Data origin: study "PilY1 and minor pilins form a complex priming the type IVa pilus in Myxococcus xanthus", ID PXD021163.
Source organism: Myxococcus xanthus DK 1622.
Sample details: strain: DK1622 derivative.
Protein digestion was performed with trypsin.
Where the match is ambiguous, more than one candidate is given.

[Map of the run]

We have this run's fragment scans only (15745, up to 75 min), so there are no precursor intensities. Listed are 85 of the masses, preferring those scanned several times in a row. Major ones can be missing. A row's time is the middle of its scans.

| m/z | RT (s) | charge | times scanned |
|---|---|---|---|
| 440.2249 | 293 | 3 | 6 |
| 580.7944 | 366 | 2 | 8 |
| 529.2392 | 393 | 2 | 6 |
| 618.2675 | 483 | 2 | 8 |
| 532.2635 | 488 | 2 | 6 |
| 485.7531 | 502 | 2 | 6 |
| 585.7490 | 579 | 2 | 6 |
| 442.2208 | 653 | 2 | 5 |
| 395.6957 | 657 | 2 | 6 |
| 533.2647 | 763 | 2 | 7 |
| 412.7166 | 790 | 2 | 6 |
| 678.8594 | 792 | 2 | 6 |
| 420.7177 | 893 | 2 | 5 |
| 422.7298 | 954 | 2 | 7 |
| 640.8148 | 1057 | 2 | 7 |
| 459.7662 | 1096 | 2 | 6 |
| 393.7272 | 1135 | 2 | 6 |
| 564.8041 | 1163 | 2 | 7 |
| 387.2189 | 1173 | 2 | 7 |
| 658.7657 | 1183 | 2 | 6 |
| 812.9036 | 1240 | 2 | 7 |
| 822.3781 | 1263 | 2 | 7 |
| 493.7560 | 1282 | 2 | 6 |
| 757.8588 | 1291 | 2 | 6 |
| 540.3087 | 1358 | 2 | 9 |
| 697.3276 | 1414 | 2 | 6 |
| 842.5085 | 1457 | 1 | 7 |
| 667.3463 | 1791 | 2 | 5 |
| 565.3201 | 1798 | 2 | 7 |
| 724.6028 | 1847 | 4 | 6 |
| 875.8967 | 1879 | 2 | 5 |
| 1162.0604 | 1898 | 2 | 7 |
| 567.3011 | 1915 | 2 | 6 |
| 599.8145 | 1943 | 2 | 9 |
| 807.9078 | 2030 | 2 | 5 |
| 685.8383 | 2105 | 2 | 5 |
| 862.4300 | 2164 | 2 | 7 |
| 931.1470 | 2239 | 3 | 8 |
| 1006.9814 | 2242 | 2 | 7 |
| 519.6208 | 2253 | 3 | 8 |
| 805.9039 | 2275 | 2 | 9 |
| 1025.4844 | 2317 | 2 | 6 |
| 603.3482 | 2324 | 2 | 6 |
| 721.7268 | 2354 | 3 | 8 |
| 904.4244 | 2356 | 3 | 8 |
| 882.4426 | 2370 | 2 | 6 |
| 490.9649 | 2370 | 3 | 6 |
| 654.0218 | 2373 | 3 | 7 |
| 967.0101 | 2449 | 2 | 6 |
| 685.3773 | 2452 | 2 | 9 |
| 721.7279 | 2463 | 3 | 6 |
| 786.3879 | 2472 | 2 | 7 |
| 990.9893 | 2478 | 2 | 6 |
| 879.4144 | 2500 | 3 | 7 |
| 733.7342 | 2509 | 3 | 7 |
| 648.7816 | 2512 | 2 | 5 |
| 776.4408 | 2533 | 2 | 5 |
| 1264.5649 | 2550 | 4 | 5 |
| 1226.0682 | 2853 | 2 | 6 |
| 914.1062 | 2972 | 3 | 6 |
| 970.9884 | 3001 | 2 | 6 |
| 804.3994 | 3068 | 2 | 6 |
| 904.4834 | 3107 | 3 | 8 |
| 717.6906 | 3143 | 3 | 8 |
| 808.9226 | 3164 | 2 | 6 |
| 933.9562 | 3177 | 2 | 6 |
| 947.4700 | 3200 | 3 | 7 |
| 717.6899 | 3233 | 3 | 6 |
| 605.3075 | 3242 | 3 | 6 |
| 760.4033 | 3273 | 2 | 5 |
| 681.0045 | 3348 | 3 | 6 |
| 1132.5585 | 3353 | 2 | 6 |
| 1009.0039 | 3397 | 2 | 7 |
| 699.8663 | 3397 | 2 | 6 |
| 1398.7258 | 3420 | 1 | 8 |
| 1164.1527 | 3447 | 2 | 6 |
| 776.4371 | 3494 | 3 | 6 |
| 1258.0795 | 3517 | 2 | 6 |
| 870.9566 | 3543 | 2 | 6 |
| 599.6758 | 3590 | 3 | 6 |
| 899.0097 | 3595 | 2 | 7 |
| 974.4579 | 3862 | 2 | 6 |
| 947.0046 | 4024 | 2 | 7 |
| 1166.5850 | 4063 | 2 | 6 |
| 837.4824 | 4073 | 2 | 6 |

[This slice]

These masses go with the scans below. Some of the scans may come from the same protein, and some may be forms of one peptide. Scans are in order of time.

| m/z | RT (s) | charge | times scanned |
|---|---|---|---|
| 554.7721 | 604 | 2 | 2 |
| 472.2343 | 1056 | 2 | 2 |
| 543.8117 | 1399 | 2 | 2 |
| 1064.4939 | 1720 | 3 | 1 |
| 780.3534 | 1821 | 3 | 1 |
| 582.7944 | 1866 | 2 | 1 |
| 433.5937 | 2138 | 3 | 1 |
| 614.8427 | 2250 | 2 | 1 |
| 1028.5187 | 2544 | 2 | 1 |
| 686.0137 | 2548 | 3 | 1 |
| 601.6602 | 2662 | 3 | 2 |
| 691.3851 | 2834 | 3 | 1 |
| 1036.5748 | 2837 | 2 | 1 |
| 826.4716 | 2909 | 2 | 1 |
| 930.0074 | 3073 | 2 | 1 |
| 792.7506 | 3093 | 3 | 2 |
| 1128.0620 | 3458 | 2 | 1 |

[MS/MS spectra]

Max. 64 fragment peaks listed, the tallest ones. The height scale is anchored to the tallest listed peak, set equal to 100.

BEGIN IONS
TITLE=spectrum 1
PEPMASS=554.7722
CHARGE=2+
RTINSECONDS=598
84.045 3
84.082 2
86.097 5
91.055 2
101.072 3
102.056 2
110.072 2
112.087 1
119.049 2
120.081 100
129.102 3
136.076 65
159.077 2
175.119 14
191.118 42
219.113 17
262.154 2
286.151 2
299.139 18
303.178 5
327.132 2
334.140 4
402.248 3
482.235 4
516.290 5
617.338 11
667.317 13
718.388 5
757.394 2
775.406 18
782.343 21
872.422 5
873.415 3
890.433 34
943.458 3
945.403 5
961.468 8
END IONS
Peak identities: imm Q-NH3 84.045 | imm Q 101.072 | imm R-NH3 112.087 | imm F 120.081 | internal-GT 159.077 | y1 175.119 | a2 191.118 | b2 219.113 | y2-NH3 286.151 | y2 303.178 | b3 334.140 | y3 402.248 | y4 516.290 | y5 617.338 | y6 718.388 | y7-H2O 757.394 | y7 775.406 | y8-H2O 872.422 | y8-NH3 873.415 | y8 890.433 | y9-H2O 943.458 | y9 961.468
Matches: {"FADGTTNVQR": 0.99}
Protein: AsmA family protein (MXAN_0182, Q1DFV8)
Probably co-isolated: YYDGQGYSR/2 at m/z 554.74, with y2 262.154 | b2 327.132 | y4 482.235 | y6 667.317 | y7 782.343 | y8 945.403

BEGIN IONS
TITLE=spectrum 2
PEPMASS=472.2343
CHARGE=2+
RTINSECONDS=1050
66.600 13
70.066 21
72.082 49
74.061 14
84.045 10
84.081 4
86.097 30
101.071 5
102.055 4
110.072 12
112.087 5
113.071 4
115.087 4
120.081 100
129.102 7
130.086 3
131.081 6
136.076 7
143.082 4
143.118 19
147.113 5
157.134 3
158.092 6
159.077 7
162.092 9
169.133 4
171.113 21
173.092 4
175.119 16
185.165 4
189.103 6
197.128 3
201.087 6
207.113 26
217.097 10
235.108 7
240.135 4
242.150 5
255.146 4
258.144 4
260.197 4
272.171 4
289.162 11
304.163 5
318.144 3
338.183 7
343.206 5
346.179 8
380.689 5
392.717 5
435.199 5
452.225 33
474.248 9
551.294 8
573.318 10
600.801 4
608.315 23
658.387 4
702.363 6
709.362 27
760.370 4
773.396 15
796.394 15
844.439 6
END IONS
Peak identities: imm V 72.082 | imm T 74.061 | imm R-NH3 112.087 | imm F 120.081 | internal-TG-CO 131.081 | imm Y 136.076 | y1-NH3 158.092 | internal-TG 159.077 | y1 175.119 | a2 207.113 | b2-H2O 217.097 | b2 235.108 | internal-TGV-H2O 240.135 | internal-TGV 258.144 | y3 289.162 | b3-H2O 318.144 | y7-H2O²⁺ 346.179 | y4-NH3 435.199 | y4 452.225 | y5 551.294 | y6 608.315 | y7 709.362 | y8 796.394
Matches: {"FSTGVYGGR": 0.99}
Protein: AsmA family protein (MXAN_0182, Q1DFV8)

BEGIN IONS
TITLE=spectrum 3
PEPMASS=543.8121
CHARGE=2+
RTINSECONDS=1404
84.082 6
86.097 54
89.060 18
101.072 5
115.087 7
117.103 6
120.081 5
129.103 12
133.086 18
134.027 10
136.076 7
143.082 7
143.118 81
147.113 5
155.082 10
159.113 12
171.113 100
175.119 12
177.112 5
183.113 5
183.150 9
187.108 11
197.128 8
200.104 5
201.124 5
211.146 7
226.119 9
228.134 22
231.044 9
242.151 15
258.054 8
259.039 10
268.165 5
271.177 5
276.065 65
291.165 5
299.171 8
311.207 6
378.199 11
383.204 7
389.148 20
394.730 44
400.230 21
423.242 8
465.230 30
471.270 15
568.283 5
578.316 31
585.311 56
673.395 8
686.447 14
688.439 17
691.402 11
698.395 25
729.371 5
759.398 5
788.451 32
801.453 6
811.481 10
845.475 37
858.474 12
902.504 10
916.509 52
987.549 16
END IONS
Peak identities: imm K-NH3 84.082 | imm L/I 86.097 | internal-AA-CO 115.087 | y1-H2O 129.103 | internal-AA 143.082 | a2 143.118 | y1 147.113 | internal-GP 155.082 | b2 171.113 | internal-LS-H2O 183.113 | internal-PL-CO 183.150 | y2-NH3 187.108 | internal-AAG 200.104 | internal-LS 201.124 | internal-PL 211.146 | internal-AGP 226.119 | b3 242.151 | internal-GPL 268.165 | a4 271.177 | y3 291.165 | b4 299.171 | y4 378.199 | y8²⁺ 394.730 | y9²⁺ 423.242 | y5 465.230 | y6 578.316 | y7-H2O 673.395 | y7 691.402 | y8 788.451 | y9 845.475 | y10 916.509 | y11 987.549
Matches: {"VAAGPLLSSSGK": 0.99}
Protein: AsmA family protein (MXAN_0182, Q1DFV8)

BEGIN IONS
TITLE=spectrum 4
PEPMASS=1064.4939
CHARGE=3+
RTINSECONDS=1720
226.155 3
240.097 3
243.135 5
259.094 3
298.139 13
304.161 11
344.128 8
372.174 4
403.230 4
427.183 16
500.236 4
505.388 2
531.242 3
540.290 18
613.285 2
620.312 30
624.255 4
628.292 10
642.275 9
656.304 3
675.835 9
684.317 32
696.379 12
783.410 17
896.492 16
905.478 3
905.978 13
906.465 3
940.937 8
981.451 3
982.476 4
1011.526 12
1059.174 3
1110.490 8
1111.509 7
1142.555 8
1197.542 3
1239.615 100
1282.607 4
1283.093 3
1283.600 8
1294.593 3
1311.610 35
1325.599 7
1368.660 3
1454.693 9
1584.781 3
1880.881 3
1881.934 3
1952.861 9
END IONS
Peak identities: internal-PK 226.155 | b2 243.135 | internal-EE 259.094 | internal-EAP 298.139 | y2 304.161 | internal-PMD 344.128 | b3 372.174 | y3 403.230 | internal-EEAP 427.183 | b4 500.236 | y4 540.290 | internal-PKEEE 613.285 | y11²⁺ 620.312 | b5 628.292 | internal-PAEESQ 642.275 | b11²⁺ 656.304 | y12-NH3²⁺ 675.835 | internal-PKEEEA 684.317 | y6 696.379 | y7 783.410 | y8 896.492 | y17²⁺ 940.937 | b8 982.476 | y9 1011.526 | b9 1111.509 | y10 1142.555 | y11 1239.615 | y23²⁺ 1282.607 | b11-NH3 1294.593 | b11 1311.610 | y13 1454.693 | y17 1880.881 | b17 1952.861
Matches: {"LEEQQPKEEEAPAEESQPMDLSGVHVER": 0.99}
Protein: AsmA family protein (MXAN_0182, Q1DFV8)

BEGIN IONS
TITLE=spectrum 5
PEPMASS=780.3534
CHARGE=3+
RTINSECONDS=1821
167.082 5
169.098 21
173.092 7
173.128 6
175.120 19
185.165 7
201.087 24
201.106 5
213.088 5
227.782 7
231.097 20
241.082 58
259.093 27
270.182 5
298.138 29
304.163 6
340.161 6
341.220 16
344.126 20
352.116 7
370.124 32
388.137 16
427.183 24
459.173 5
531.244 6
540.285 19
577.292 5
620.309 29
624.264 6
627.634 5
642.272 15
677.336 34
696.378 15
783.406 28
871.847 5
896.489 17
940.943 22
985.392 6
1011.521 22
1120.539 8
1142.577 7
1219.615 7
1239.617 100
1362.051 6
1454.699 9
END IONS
Against scan 4, the neutral mass is about 852.42 Da lighter. Shared peaks include scan 4's y7, y8, y9, y10, y11, y11²⁺, y13 and y17²⁺. Moved by the same mass: that scan's b9 to 259.093 (b2 here).
Peak identities: internal-AP 169.098 | internal-EA-CO 173.092 | y1 175.120 | internal-EA 201.087 | a2 231.097 | b2-H2O 241.082 | b2 259.093 | internal-EAP 298.138 | y2 304.163 | internal-PMD 344.126 | b3-H2O 370.124 | b3 388.137 | internal-EEAP 427.183 | b4 459.173 | y4 540.285 | y11²⁺ 620.309 | internal-PAEESQ 642.272 | y6 696.378 | y7 783.406 | y8 896.489 | y17²⁺ 940.943 | y9 1011.521 | y10 1142.577 | y11 1239.617 | y13 1454.699
Matches: {"EEEAPAEESQPMDLSGVHVER": 0.99}
Protein: AsmA family protein (MXAN_0182, Q1DFV8)

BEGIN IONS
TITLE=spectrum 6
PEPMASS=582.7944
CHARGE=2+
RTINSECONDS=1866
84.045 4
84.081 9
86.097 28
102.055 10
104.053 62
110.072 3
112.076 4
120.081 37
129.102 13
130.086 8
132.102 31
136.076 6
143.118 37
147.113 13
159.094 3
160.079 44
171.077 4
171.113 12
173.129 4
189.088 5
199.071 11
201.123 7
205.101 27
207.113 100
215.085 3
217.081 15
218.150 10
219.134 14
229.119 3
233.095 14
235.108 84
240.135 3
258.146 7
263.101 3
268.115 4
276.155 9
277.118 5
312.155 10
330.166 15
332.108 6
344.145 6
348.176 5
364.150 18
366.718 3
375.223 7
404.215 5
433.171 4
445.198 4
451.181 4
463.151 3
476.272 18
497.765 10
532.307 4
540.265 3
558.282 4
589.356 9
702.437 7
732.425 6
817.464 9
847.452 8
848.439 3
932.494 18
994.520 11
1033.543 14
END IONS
Peak identities: imm E-H2O 84.045 | imm K-NH3 84.081 | imm L/I 86.097 | imm E 102.055 | imm M 104.053 | y1-H2O 129.102 | y1-NH3 130.086 | y1 147.113 | a2 205.101 | b2-H2O 215.085 | b2 233.095 | y2-H2O 258.146 | y2 276.155 | internal-TVE-H2O 312.155 | internal-TVE 330.166 | internal-TDD 332.108 | internal-DDL 344.145 | y3 375.223 | b4 463.151 | y4 476.272 | y5 589.356 | y6 702.437 | y7 817.464 | y8 932.494 | y9 1033.543
Matches: {"MTDDLITVEK": 0.99}
Protein: AsmA family protein (MXAN_0182, Q1DFV8)
Probably co-isolated: GIFDSIKGEAK/2 at m/z 582.82, with b2 171.113 | y2 218.150 | y4 404.215 | y5 532.307 | y7 732.425 | y8 847.452 | y9 994.520

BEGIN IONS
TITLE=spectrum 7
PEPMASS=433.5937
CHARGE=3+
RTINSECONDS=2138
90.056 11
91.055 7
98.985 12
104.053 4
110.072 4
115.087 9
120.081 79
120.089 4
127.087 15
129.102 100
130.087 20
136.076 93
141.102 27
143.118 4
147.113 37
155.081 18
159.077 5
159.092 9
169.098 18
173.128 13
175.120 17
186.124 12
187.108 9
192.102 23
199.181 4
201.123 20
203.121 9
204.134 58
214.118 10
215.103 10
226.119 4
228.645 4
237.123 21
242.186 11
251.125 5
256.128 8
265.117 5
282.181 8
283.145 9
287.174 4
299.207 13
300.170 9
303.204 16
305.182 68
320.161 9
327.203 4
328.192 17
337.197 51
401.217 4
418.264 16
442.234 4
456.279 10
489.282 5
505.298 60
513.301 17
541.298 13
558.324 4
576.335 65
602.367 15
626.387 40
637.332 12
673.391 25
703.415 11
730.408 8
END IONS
Peak identities: internal-GP-CO 127.087 | y1-H2O 129.102 | y1-NH3 130.087 | internal-PA-CO 141.102 | y1 147.113 | internal-GP 155.081 | internal-AS 159.077 | internal-PA 169.098 | y2-H2O 186.124 | y2-NH3 187.108 | y4-NH3²⁺ 201.123 | y2 204.134 | internal-VD 215.103 | internal-GPA 226.119 | b4²⁺ 228.645 | b2 242.186 | internal-PAS 256.128 | y3-H2O 287.174 | y3 305.182 | y7-H2O²⁺ 328.192 | y7²⁺ 337.197 | y4 418.264 | b4 456.279 | b10-NH3²⁺ 489.282 | y5 505.298 | y6-H2O 558.324 | y6 576.335 | b6 626.387 | y7 673.391 | y8 730.408
Matches: {"LKVDLGPASLTGK": 0.99}
Protein: AsmA family protein (MXAN_0182, Q1DFV8)

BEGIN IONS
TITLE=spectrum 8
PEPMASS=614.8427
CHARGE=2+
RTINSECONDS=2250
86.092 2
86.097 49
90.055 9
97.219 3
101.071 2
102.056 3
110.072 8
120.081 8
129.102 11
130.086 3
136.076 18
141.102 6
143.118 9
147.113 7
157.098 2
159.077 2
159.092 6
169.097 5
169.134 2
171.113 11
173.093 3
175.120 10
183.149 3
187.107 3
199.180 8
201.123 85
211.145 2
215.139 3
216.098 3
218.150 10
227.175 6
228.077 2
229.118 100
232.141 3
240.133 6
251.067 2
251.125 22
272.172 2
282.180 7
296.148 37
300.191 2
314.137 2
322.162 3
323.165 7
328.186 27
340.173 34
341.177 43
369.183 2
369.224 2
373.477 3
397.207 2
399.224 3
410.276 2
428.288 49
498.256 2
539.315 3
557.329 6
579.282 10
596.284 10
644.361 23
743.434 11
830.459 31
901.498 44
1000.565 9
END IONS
Peak identities: imm L/I 86.097 | imm E 102.056 | y1-H2O 129.102 | y1-NH3 130.086 | internal-VA-CO 143.118 | y1 147.113 | internal-AS 159.077 | internal-SV-H2O 169.097 | internal-VA 171.113 | internal-PL-CO 183.149 | internal-SV 187.107 | a2 201.123 | internal-PL 211.145 | y2 218.150 | b2 229.118 | internal-PLA 282.180 | a3 300.191 | internal-SEP 314.137 | b3 328.186 | b4 399.224 | y4-H2O 410.276 | y4 428.288 | y5-H2O 539.315 | y5 557.329 | y6 644.361 | y7 743.434 | y8 830.459 | y9 901.498 | y10 1000.565
Matches: {"DLVASVSEPLAK": 0.99}
Protein: AsmA family protein (MXAN_0182, Q1DFV8)

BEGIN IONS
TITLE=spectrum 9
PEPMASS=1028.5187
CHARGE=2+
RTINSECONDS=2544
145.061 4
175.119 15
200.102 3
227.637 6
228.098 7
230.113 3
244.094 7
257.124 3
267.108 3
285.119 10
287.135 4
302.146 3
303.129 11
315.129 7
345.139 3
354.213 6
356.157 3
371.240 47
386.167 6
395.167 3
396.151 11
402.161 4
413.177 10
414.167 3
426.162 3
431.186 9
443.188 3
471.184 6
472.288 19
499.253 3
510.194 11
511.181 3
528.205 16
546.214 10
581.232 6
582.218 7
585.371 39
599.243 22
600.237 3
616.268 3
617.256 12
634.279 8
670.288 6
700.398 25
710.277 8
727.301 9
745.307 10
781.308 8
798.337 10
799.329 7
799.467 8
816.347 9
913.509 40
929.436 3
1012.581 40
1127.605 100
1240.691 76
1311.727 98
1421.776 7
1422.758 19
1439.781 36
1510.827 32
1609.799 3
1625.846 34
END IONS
Peak identities: b2 145.061 | y1 175.119 | internal-AQ 200.102 | internal-TQ 230.113 | internal-QD 244.094 | b4-H2O 285.119 | internal-GTQ 287.135 | b4 303.129 | internal-QDA 315.129 | internal-TQD 345.139 | y3-NH3 354.213 | y3 371.240 | internal-DAQA 386.167 | internal-GTQD 402.161 | b5-H2O 413.177 | b5-NH3 414.167 | b5 431.186 | internal-QDAQ 443.188 | y4 472.288 | b6-H2O 528.205 | b6 546.214 | y5 585.371 | b7-H2O 599.243 | b7 617.256 | y6 700.398 | b8-H2O 727.301 | b8 745.307 | b9-H2O 798.337 | y7 799.467 | b9 816.347 | y8 913.509 | b10 929.436 | y9 1012.581 | y10 1127.605 | y11 1240.691 | y12 1311.727 | y13-H2O 1421.776 | y13-NH3 1422.758 | y13 1439.781 | y14 1510.827 | y15 1625.846
Matches: {"GSGTQDAQAIDVNVDLTPVR": 0.99}
Protein: AsmA family protein (MXAN_0182, Q1DFV8)

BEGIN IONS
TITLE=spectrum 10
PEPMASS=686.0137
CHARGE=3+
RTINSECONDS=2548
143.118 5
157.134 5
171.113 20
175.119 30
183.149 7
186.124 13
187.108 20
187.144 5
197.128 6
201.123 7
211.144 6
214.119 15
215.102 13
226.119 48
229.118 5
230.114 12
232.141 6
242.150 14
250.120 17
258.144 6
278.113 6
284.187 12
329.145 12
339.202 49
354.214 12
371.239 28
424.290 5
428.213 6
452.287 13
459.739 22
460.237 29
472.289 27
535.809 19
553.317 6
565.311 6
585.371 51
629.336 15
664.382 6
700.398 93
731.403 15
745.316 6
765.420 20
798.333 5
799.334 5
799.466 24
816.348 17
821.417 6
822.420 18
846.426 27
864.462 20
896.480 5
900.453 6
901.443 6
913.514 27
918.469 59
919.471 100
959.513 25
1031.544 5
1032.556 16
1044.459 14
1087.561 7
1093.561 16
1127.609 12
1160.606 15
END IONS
The same neutral mass as scan 9, at another charge and at about the same time. Recurring here: that scan's y1, y3, y4, y5, y6, y7, y8 and y10.
Peak identities: y1 175.119 | y3²⁺ 186.124 | internal-DV-CO 187.108 | internal-PV 197.128 | internal-ID-CO 201.123 | internal-VN 214.119 | internal-DV 215.102 | internal-ID 229.118 | internal-TQ 230.114 | y5-H2O²⁺ 284.187 | internal-DVN 329.145 | y3-NH3 354.214 | y3 371.239 | internal-QAID 428.213 | y4 472.289 | y5 585.371 | y6 700.398 | b8 745.316 | b9-H2O 798.333 | y7 799.466 | b9 816.348 | y8-NH3 896.480 | y8 913.514 | y17-NH3²⁺ 919.471 | b11 1044.459 | y10 1127.609
Matches: {"GSGTQDAQAIDVNVDLTPVR": 0.99}
Protein: AsmA family protein (MXAN_0182, Q1DFV8)
Probably co-isolated: IPQLPPGDYTLR/2 at m/z 685.38, with b2 211.144 | b3 339.202 | b4 452.287 | y7 821.417 | y8 918.469

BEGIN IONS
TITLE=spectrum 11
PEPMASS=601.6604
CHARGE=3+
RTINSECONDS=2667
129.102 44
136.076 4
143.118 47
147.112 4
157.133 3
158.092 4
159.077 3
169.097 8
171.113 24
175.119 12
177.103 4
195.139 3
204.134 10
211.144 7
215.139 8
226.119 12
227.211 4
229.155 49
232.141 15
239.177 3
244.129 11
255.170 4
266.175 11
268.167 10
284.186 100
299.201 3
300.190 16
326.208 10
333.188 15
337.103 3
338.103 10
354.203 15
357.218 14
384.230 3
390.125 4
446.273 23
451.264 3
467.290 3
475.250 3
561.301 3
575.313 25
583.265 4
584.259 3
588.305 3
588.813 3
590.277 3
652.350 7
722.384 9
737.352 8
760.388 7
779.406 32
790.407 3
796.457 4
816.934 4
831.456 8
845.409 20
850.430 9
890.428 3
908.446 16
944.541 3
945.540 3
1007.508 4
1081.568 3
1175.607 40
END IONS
Peak identities: a2 143.118 | y1-NH3 158.092 | internal-TG 159.077 | internal-PA 169.097 | b2 171.113 | y1 175.119 | internal-LT 215.139 | y2 232.141 | internal-DK 244.129 | internal-PAV 268.167 | y3 333.188 | y4 446.273 | y5 575.313 | y11²⁺ 588.305 | y12²⁺ 652.350 | y6 722.384 | y14²⁺ 760.388 | y7 779.406 | b8 796.457 | y15²⁺ 816.934 | y8 908.446 | y9 1007.508 | y11 1175.607
Matches: {"GLLTDKPAVEGFELTGR": 0.99}
Protein: AsmA family protein (MXAN_0182, Q1DFV8)

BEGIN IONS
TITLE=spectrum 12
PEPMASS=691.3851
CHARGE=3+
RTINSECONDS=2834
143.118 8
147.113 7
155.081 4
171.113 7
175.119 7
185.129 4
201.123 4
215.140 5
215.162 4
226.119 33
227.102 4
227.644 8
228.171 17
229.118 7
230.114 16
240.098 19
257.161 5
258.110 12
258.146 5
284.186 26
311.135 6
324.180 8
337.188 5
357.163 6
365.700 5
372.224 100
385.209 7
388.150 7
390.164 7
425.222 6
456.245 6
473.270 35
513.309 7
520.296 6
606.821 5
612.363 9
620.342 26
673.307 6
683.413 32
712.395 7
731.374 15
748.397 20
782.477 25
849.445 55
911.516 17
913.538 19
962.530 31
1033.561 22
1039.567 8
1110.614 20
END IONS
Peak identities: internal-VA-CO 143.118 | y1 147.113 | internal-VA 171.113 | internal-AL 185.129 | internal-VE-CO 201.123 | internal-LT 215.140 | internal-PQ 226.119 | b2 228.171 | internal-VE 229.118 | internal-TQ 230.114 | internal-EQ-H2O 240.098 | y2-H2O 257.161 | internal-EQ 258.110 | y2-NH3 258.146 | y6-H2O²⁺ 365.700 | y3 372.224 | internal-VEGV 385.209 | y7²⁺ 425.222 | y4-NH3 456.245 | y4 473.270 | b5 513.309 | b10²⁺ 520.296 | b6 612.363 | y5 620.342 | b7 683.413 | y6-NH3 731.374 | y6 748.397 | b8 782.477 | y7 849.445 | b9 911.516 | y8 962.530 | y9 1033.561 | b10 1039.567 | b11 1110.614
Matches: {"VKVEGVAVEQALTQFTPQK": 0.99}
Protein: AsmA family protein (MXAN_0182, Q1DFV8)

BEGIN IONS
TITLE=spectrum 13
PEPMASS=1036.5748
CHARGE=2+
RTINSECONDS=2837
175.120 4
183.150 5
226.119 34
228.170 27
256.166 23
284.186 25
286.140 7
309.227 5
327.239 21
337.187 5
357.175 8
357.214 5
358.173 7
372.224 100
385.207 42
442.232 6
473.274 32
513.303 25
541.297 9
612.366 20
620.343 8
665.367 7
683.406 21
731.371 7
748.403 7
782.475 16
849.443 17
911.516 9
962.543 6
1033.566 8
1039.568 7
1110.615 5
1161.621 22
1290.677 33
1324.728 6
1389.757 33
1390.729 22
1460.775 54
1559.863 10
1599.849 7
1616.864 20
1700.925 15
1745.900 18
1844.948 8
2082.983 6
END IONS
Same neutral mass as scan 12, in a different charge state and at about the same time. Recurring here: that scan's b11, y3, y4, y5, y6, y7, y8 and y9.
Peak identities: internal-PQ 226.119 | b2 228.170 | internal-VEG 286.140 | b3-H2O 309.227 | b3 327.239 | internal-VEQ 357.175 | internal-KVE 357.214 | y3 372.224 | internal-VEGV 385.207 | internal-EQAL 442.232 | y4 473.274 | b5 513.303 | b6 612.366 | y5 620.343 | b7 683.406 | y6-NH3 731.371 | y6 748.403 | b8 782.475 | y7 849.443 | b9 911.516 | y8 962.543 | y9 1033.566 | b10 1039.568 | b11 1110.615 | y10 1161.621 | y11 1290.677 | b13 1324.728 | y12 1389.757 | y13 1460.775 | y14 1559.863 | b15 1599.849 | y15 1616.864 | b16 1700.925 | y16 1745.900 | y17 1844.948
Matches: {"VKVEGVAVEQALTQFTPQK": 0.99}
Protein: AsmA family protein (MXAN_0182, Q1DFV8)

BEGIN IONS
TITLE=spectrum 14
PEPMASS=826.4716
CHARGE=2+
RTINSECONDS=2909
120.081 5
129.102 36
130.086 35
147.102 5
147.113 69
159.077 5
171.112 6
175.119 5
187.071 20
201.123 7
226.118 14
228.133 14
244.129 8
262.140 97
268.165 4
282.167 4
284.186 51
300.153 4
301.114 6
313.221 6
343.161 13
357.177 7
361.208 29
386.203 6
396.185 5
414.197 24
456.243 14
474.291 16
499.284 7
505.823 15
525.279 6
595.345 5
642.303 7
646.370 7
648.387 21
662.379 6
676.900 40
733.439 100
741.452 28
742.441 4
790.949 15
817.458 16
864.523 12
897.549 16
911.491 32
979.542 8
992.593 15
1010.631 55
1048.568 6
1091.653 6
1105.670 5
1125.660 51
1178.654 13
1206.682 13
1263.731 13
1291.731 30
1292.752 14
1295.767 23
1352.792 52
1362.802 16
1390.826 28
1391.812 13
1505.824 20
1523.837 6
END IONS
Peak identities: y1-H2O 129.102 | y1-NH3 130.086 | y1 147.113 | a2 159.077 | internal-LG 171.112 | b2 187.071 | internal-LGG 228.133 | y2-H2O 244.129 | y2 262.140 | internal-PGL 268.165 | b3 300.153 | internal-DLGG 343.161 | b4 357.177 | y3 361.208 | a5 386.203 | b5-H2O 396.185 | b5 414.197 | b9²⁺ 456.243 | y4 474.291 | y9²⁺ 505.823 | internal-PGLLVD 595.345 | b7 642.303 | b13²⁺ 646.370 | y12²⁺ 648.387 | y13²⁺ 676.900 | y14²⁺ 733.439 | y7 741.452 | y15²⁺ 790.949 | prec-H2O²⁺ 817.458 | y8 897.549 | b9 911.491 | y9 1010.631 | y10 1125.660 | b12 1178.654 | a13 1263.731 | b13 1291.731 | y12 1295.767 | y13 1352.792 | b15 1505.824
Matches: {"ADLGGIDLRPGLLVDK": 0.99}
Protein: AsmA family protein (MXAN_0182, Q1DFV8)

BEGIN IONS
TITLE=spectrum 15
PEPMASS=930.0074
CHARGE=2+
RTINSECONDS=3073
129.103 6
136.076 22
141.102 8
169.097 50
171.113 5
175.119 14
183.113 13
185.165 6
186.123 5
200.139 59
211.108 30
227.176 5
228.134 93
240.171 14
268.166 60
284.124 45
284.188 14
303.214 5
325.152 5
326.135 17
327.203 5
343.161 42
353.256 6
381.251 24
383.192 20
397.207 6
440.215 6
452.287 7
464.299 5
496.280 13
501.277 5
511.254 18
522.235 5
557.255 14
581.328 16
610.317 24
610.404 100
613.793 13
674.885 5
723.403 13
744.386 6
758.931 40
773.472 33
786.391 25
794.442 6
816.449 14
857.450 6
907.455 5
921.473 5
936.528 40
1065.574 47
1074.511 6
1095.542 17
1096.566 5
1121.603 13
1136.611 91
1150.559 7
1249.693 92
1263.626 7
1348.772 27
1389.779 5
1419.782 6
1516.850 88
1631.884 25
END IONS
Peak identities: y1-H2O 129.103 | imm Y 136.076 | internal-PA-CO 141.102 | internal-PA 169.097 | internal-AV 171.113 | a2 200.139 | b2-NH3 211.108 | b2 228.134 | internal-PAV 268.166 | internal-DPA 284.124 | y2 303.214 | b3-H2O 325.152 | b3-NH3 326.135 | b3 343.161 | internal-PAVL 381.251 | internal-DPAV 383.192 | internal-LDPA 397.207 | b4 440.215 | internal-PAVLA 452.287 | internal-PPLR 464.299 | b5 511.254 | internal-PAVLAE 581.328 | b6 610.317 | y5 610.404 | y11²⁺ 674.885 | b7 723.403 | y13²⁺ 758.931 | y6 773.472 | b8 794.442 | y14²⁺ 816.449 | y7 936.528 | y8 1065.574 | y9 1136.611 | y10 1249.693 | y11 1348.772 | y13 1516.850 | y14 1631.884
Matches: {"NLDPAVLAEYYPPLRK": 0.99}
Protein: AsmA family protein (MXAN_0182, Q1DFV8)

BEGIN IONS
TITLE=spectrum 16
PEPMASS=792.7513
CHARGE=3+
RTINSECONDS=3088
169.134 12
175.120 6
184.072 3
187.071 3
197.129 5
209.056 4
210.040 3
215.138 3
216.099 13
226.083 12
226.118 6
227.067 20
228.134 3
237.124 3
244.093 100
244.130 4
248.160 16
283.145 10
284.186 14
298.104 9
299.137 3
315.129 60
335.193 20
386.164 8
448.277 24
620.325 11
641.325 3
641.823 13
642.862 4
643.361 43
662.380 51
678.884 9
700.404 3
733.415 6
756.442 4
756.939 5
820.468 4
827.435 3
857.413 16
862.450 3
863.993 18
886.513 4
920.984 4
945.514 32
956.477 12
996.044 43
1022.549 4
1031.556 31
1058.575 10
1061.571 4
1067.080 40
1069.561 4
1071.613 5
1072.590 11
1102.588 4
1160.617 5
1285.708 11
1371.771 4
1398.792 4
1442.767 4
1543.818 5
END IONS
Peak identities: a2 216.099 | b2-H2O 226.083 | internal-AAT-H2O 226.118 | b2-NH3 227.067 | b2 244.093 | internal-AAT 244.130 | y2 248.160 | b3-NH3 298.104 | b3 315.129 | y3 335.193 | b4 386.164 | y4 448.277 | y6 620.325 | y12²⁺ 643.361 | y7 733.415 | y14²⁺ 756.442 | y14²⁺ M+1 756.939 | y15²⁺ 820.468 | y8 862.450 | y16²⁺ 863.993 | y17²⁺ 945.514 | b18-NH3²⁺ 956.477 | y18²⁺ 996.044 | y19-H2O²⁺ 1022.549 | y19²⁺ 1031.556 | y20-NH3²⁺ 1058.575 | y20²⁺ 1067.080 | y10 1072.590 | y12 1285.708 | y13 1398.792
Matches: {"DQAATYSQLLGRPIEIGDISTK": 0.99}
Protein: AsmA family protein (MXAN_0182, Q1DFV8)

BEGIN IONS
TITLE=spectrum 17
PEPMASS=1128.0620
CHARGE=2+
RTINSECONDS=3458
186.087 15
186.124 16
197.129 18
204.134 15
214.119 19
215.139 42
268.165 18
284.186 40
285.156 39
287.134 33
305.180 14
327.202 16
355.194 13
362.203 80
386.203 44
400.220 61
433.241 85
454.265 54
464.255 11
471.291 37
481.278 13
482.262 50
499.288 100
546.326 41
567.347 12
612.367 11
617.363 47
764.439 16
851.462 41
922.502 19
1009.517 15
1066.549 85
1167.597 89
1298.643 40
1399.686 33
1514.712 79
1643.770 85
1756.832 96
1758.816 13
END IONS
Peak identities: internal-AN 186.087 | y2-H2O 186.124 | b2-H2O 197.129 | y2 204.134 | internal-NV 214.119 | b2 215.139 | b3-H2O 268.165 | internal-ANV 285.156 | internal-TAN 287.134 | y3 305.180 | internal-NVL 327.202 | y4 362.203 | internal-TANV 386.203 | b4 400.220 | y5 433.241 | a5 471.291 | b5-H2O 481.278 | b5-NH3 482.262 | b5 499.288 | y6 546.326 | b6 612.367 | y7 617.363 | y8 764.439 | y9 851.462 | y10 922.502 | y11 1009.517 | y12 1066.549 | y13 1167.597 | y14 1298.643 | y15 1399.686 | y16 1514.712 | y17 1643.770 | y18 1756.832
Matches: {"LTANVLEDTMTGSASFALAGTGK": 0.99}
Protein: AsmA family protein (MXAN_0182, Q1DFV8)

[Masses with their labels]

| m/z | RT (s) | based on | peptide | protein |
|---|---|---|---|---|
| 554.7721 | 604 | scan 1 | FADGTTNVQR | AsmA family protein (Q1DFV8) |
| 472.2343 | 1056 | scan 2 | FSTGVYGGR | AsmA family protein (Q1DFV8) |
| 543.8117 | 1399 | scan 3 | VAAGPLLSSSGK | AsmA family protein (Q1DFV8) |
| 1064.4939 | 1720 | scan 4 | LEEQQPKEEEAPAEESQPMDLSGVHVER | AsmA family protein (Q1DFV8) |
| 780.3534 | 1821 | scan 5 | EEEAPAEESQPMDLSGVHVER | AsmA family protein (Q1DFV8) |
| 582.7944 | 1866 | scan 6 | MTDDLITVEK | AsmA family protein (Q1DFV8) |
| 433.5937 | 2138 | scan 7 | LKVDLGPASLTGK | AsmA family protein (Q1DFV8) |
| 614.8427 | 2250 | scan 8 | DLVASVSEPLAK | AsmA family protein (Q1DFV8) |
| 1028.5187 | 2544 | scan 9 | GSGTQDAQAIDVNVDLTPVR | AsmA family protein (Q1DFV8) |
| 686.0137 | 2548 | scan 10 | GSGTQDAQAIDVNVDLTPVR | AsmA family protein (Q1DFV8) |
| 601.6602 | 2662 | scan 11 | GLLTDKPAVEGFELTGR | AsmA family protein (Q1DFV8) |
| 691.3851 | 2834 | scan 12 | VKVEGVAVEQALTQFTPQK | AsmA family protein (Q1DFV8) |
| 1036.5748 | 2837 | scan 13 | VKVEGVAVEQALTQFTPQK | AsmA family protein (Q1DFV8) |
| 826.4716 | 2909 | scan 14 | ADLGGIDLRPGLLVDK | AsmA family protein (Q1DFV8) |
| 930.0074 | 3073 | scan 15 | NLDPAVLAEYYPPLRK | AsmA family protein (Q1DFV8) |
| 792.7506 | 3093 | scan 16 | DQAATYSQLLGRPIEIGDISTK | AsmA family protein (Q1DFV8) |
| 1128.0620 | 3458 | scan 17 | LTANVLEDTMTGSASFALAGTGK | AsmA family protein (Q1DFV8) |

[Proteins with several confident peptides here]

- Scans 1, 2, 3, 4, 5, 6, 7, 8, 9, 10, 11, 12, 13, 14, 15, 16 and 17: 15 peptides of AsmA family protein (MXAN_0182, Q1DFV8). These scans cover residues 44-65, 99-110, 129-138, 143-170, 335-347, 352-384, 400-419, 456-471, 500-522, 598-616, 639-657 and 700-711 of its 900 residues.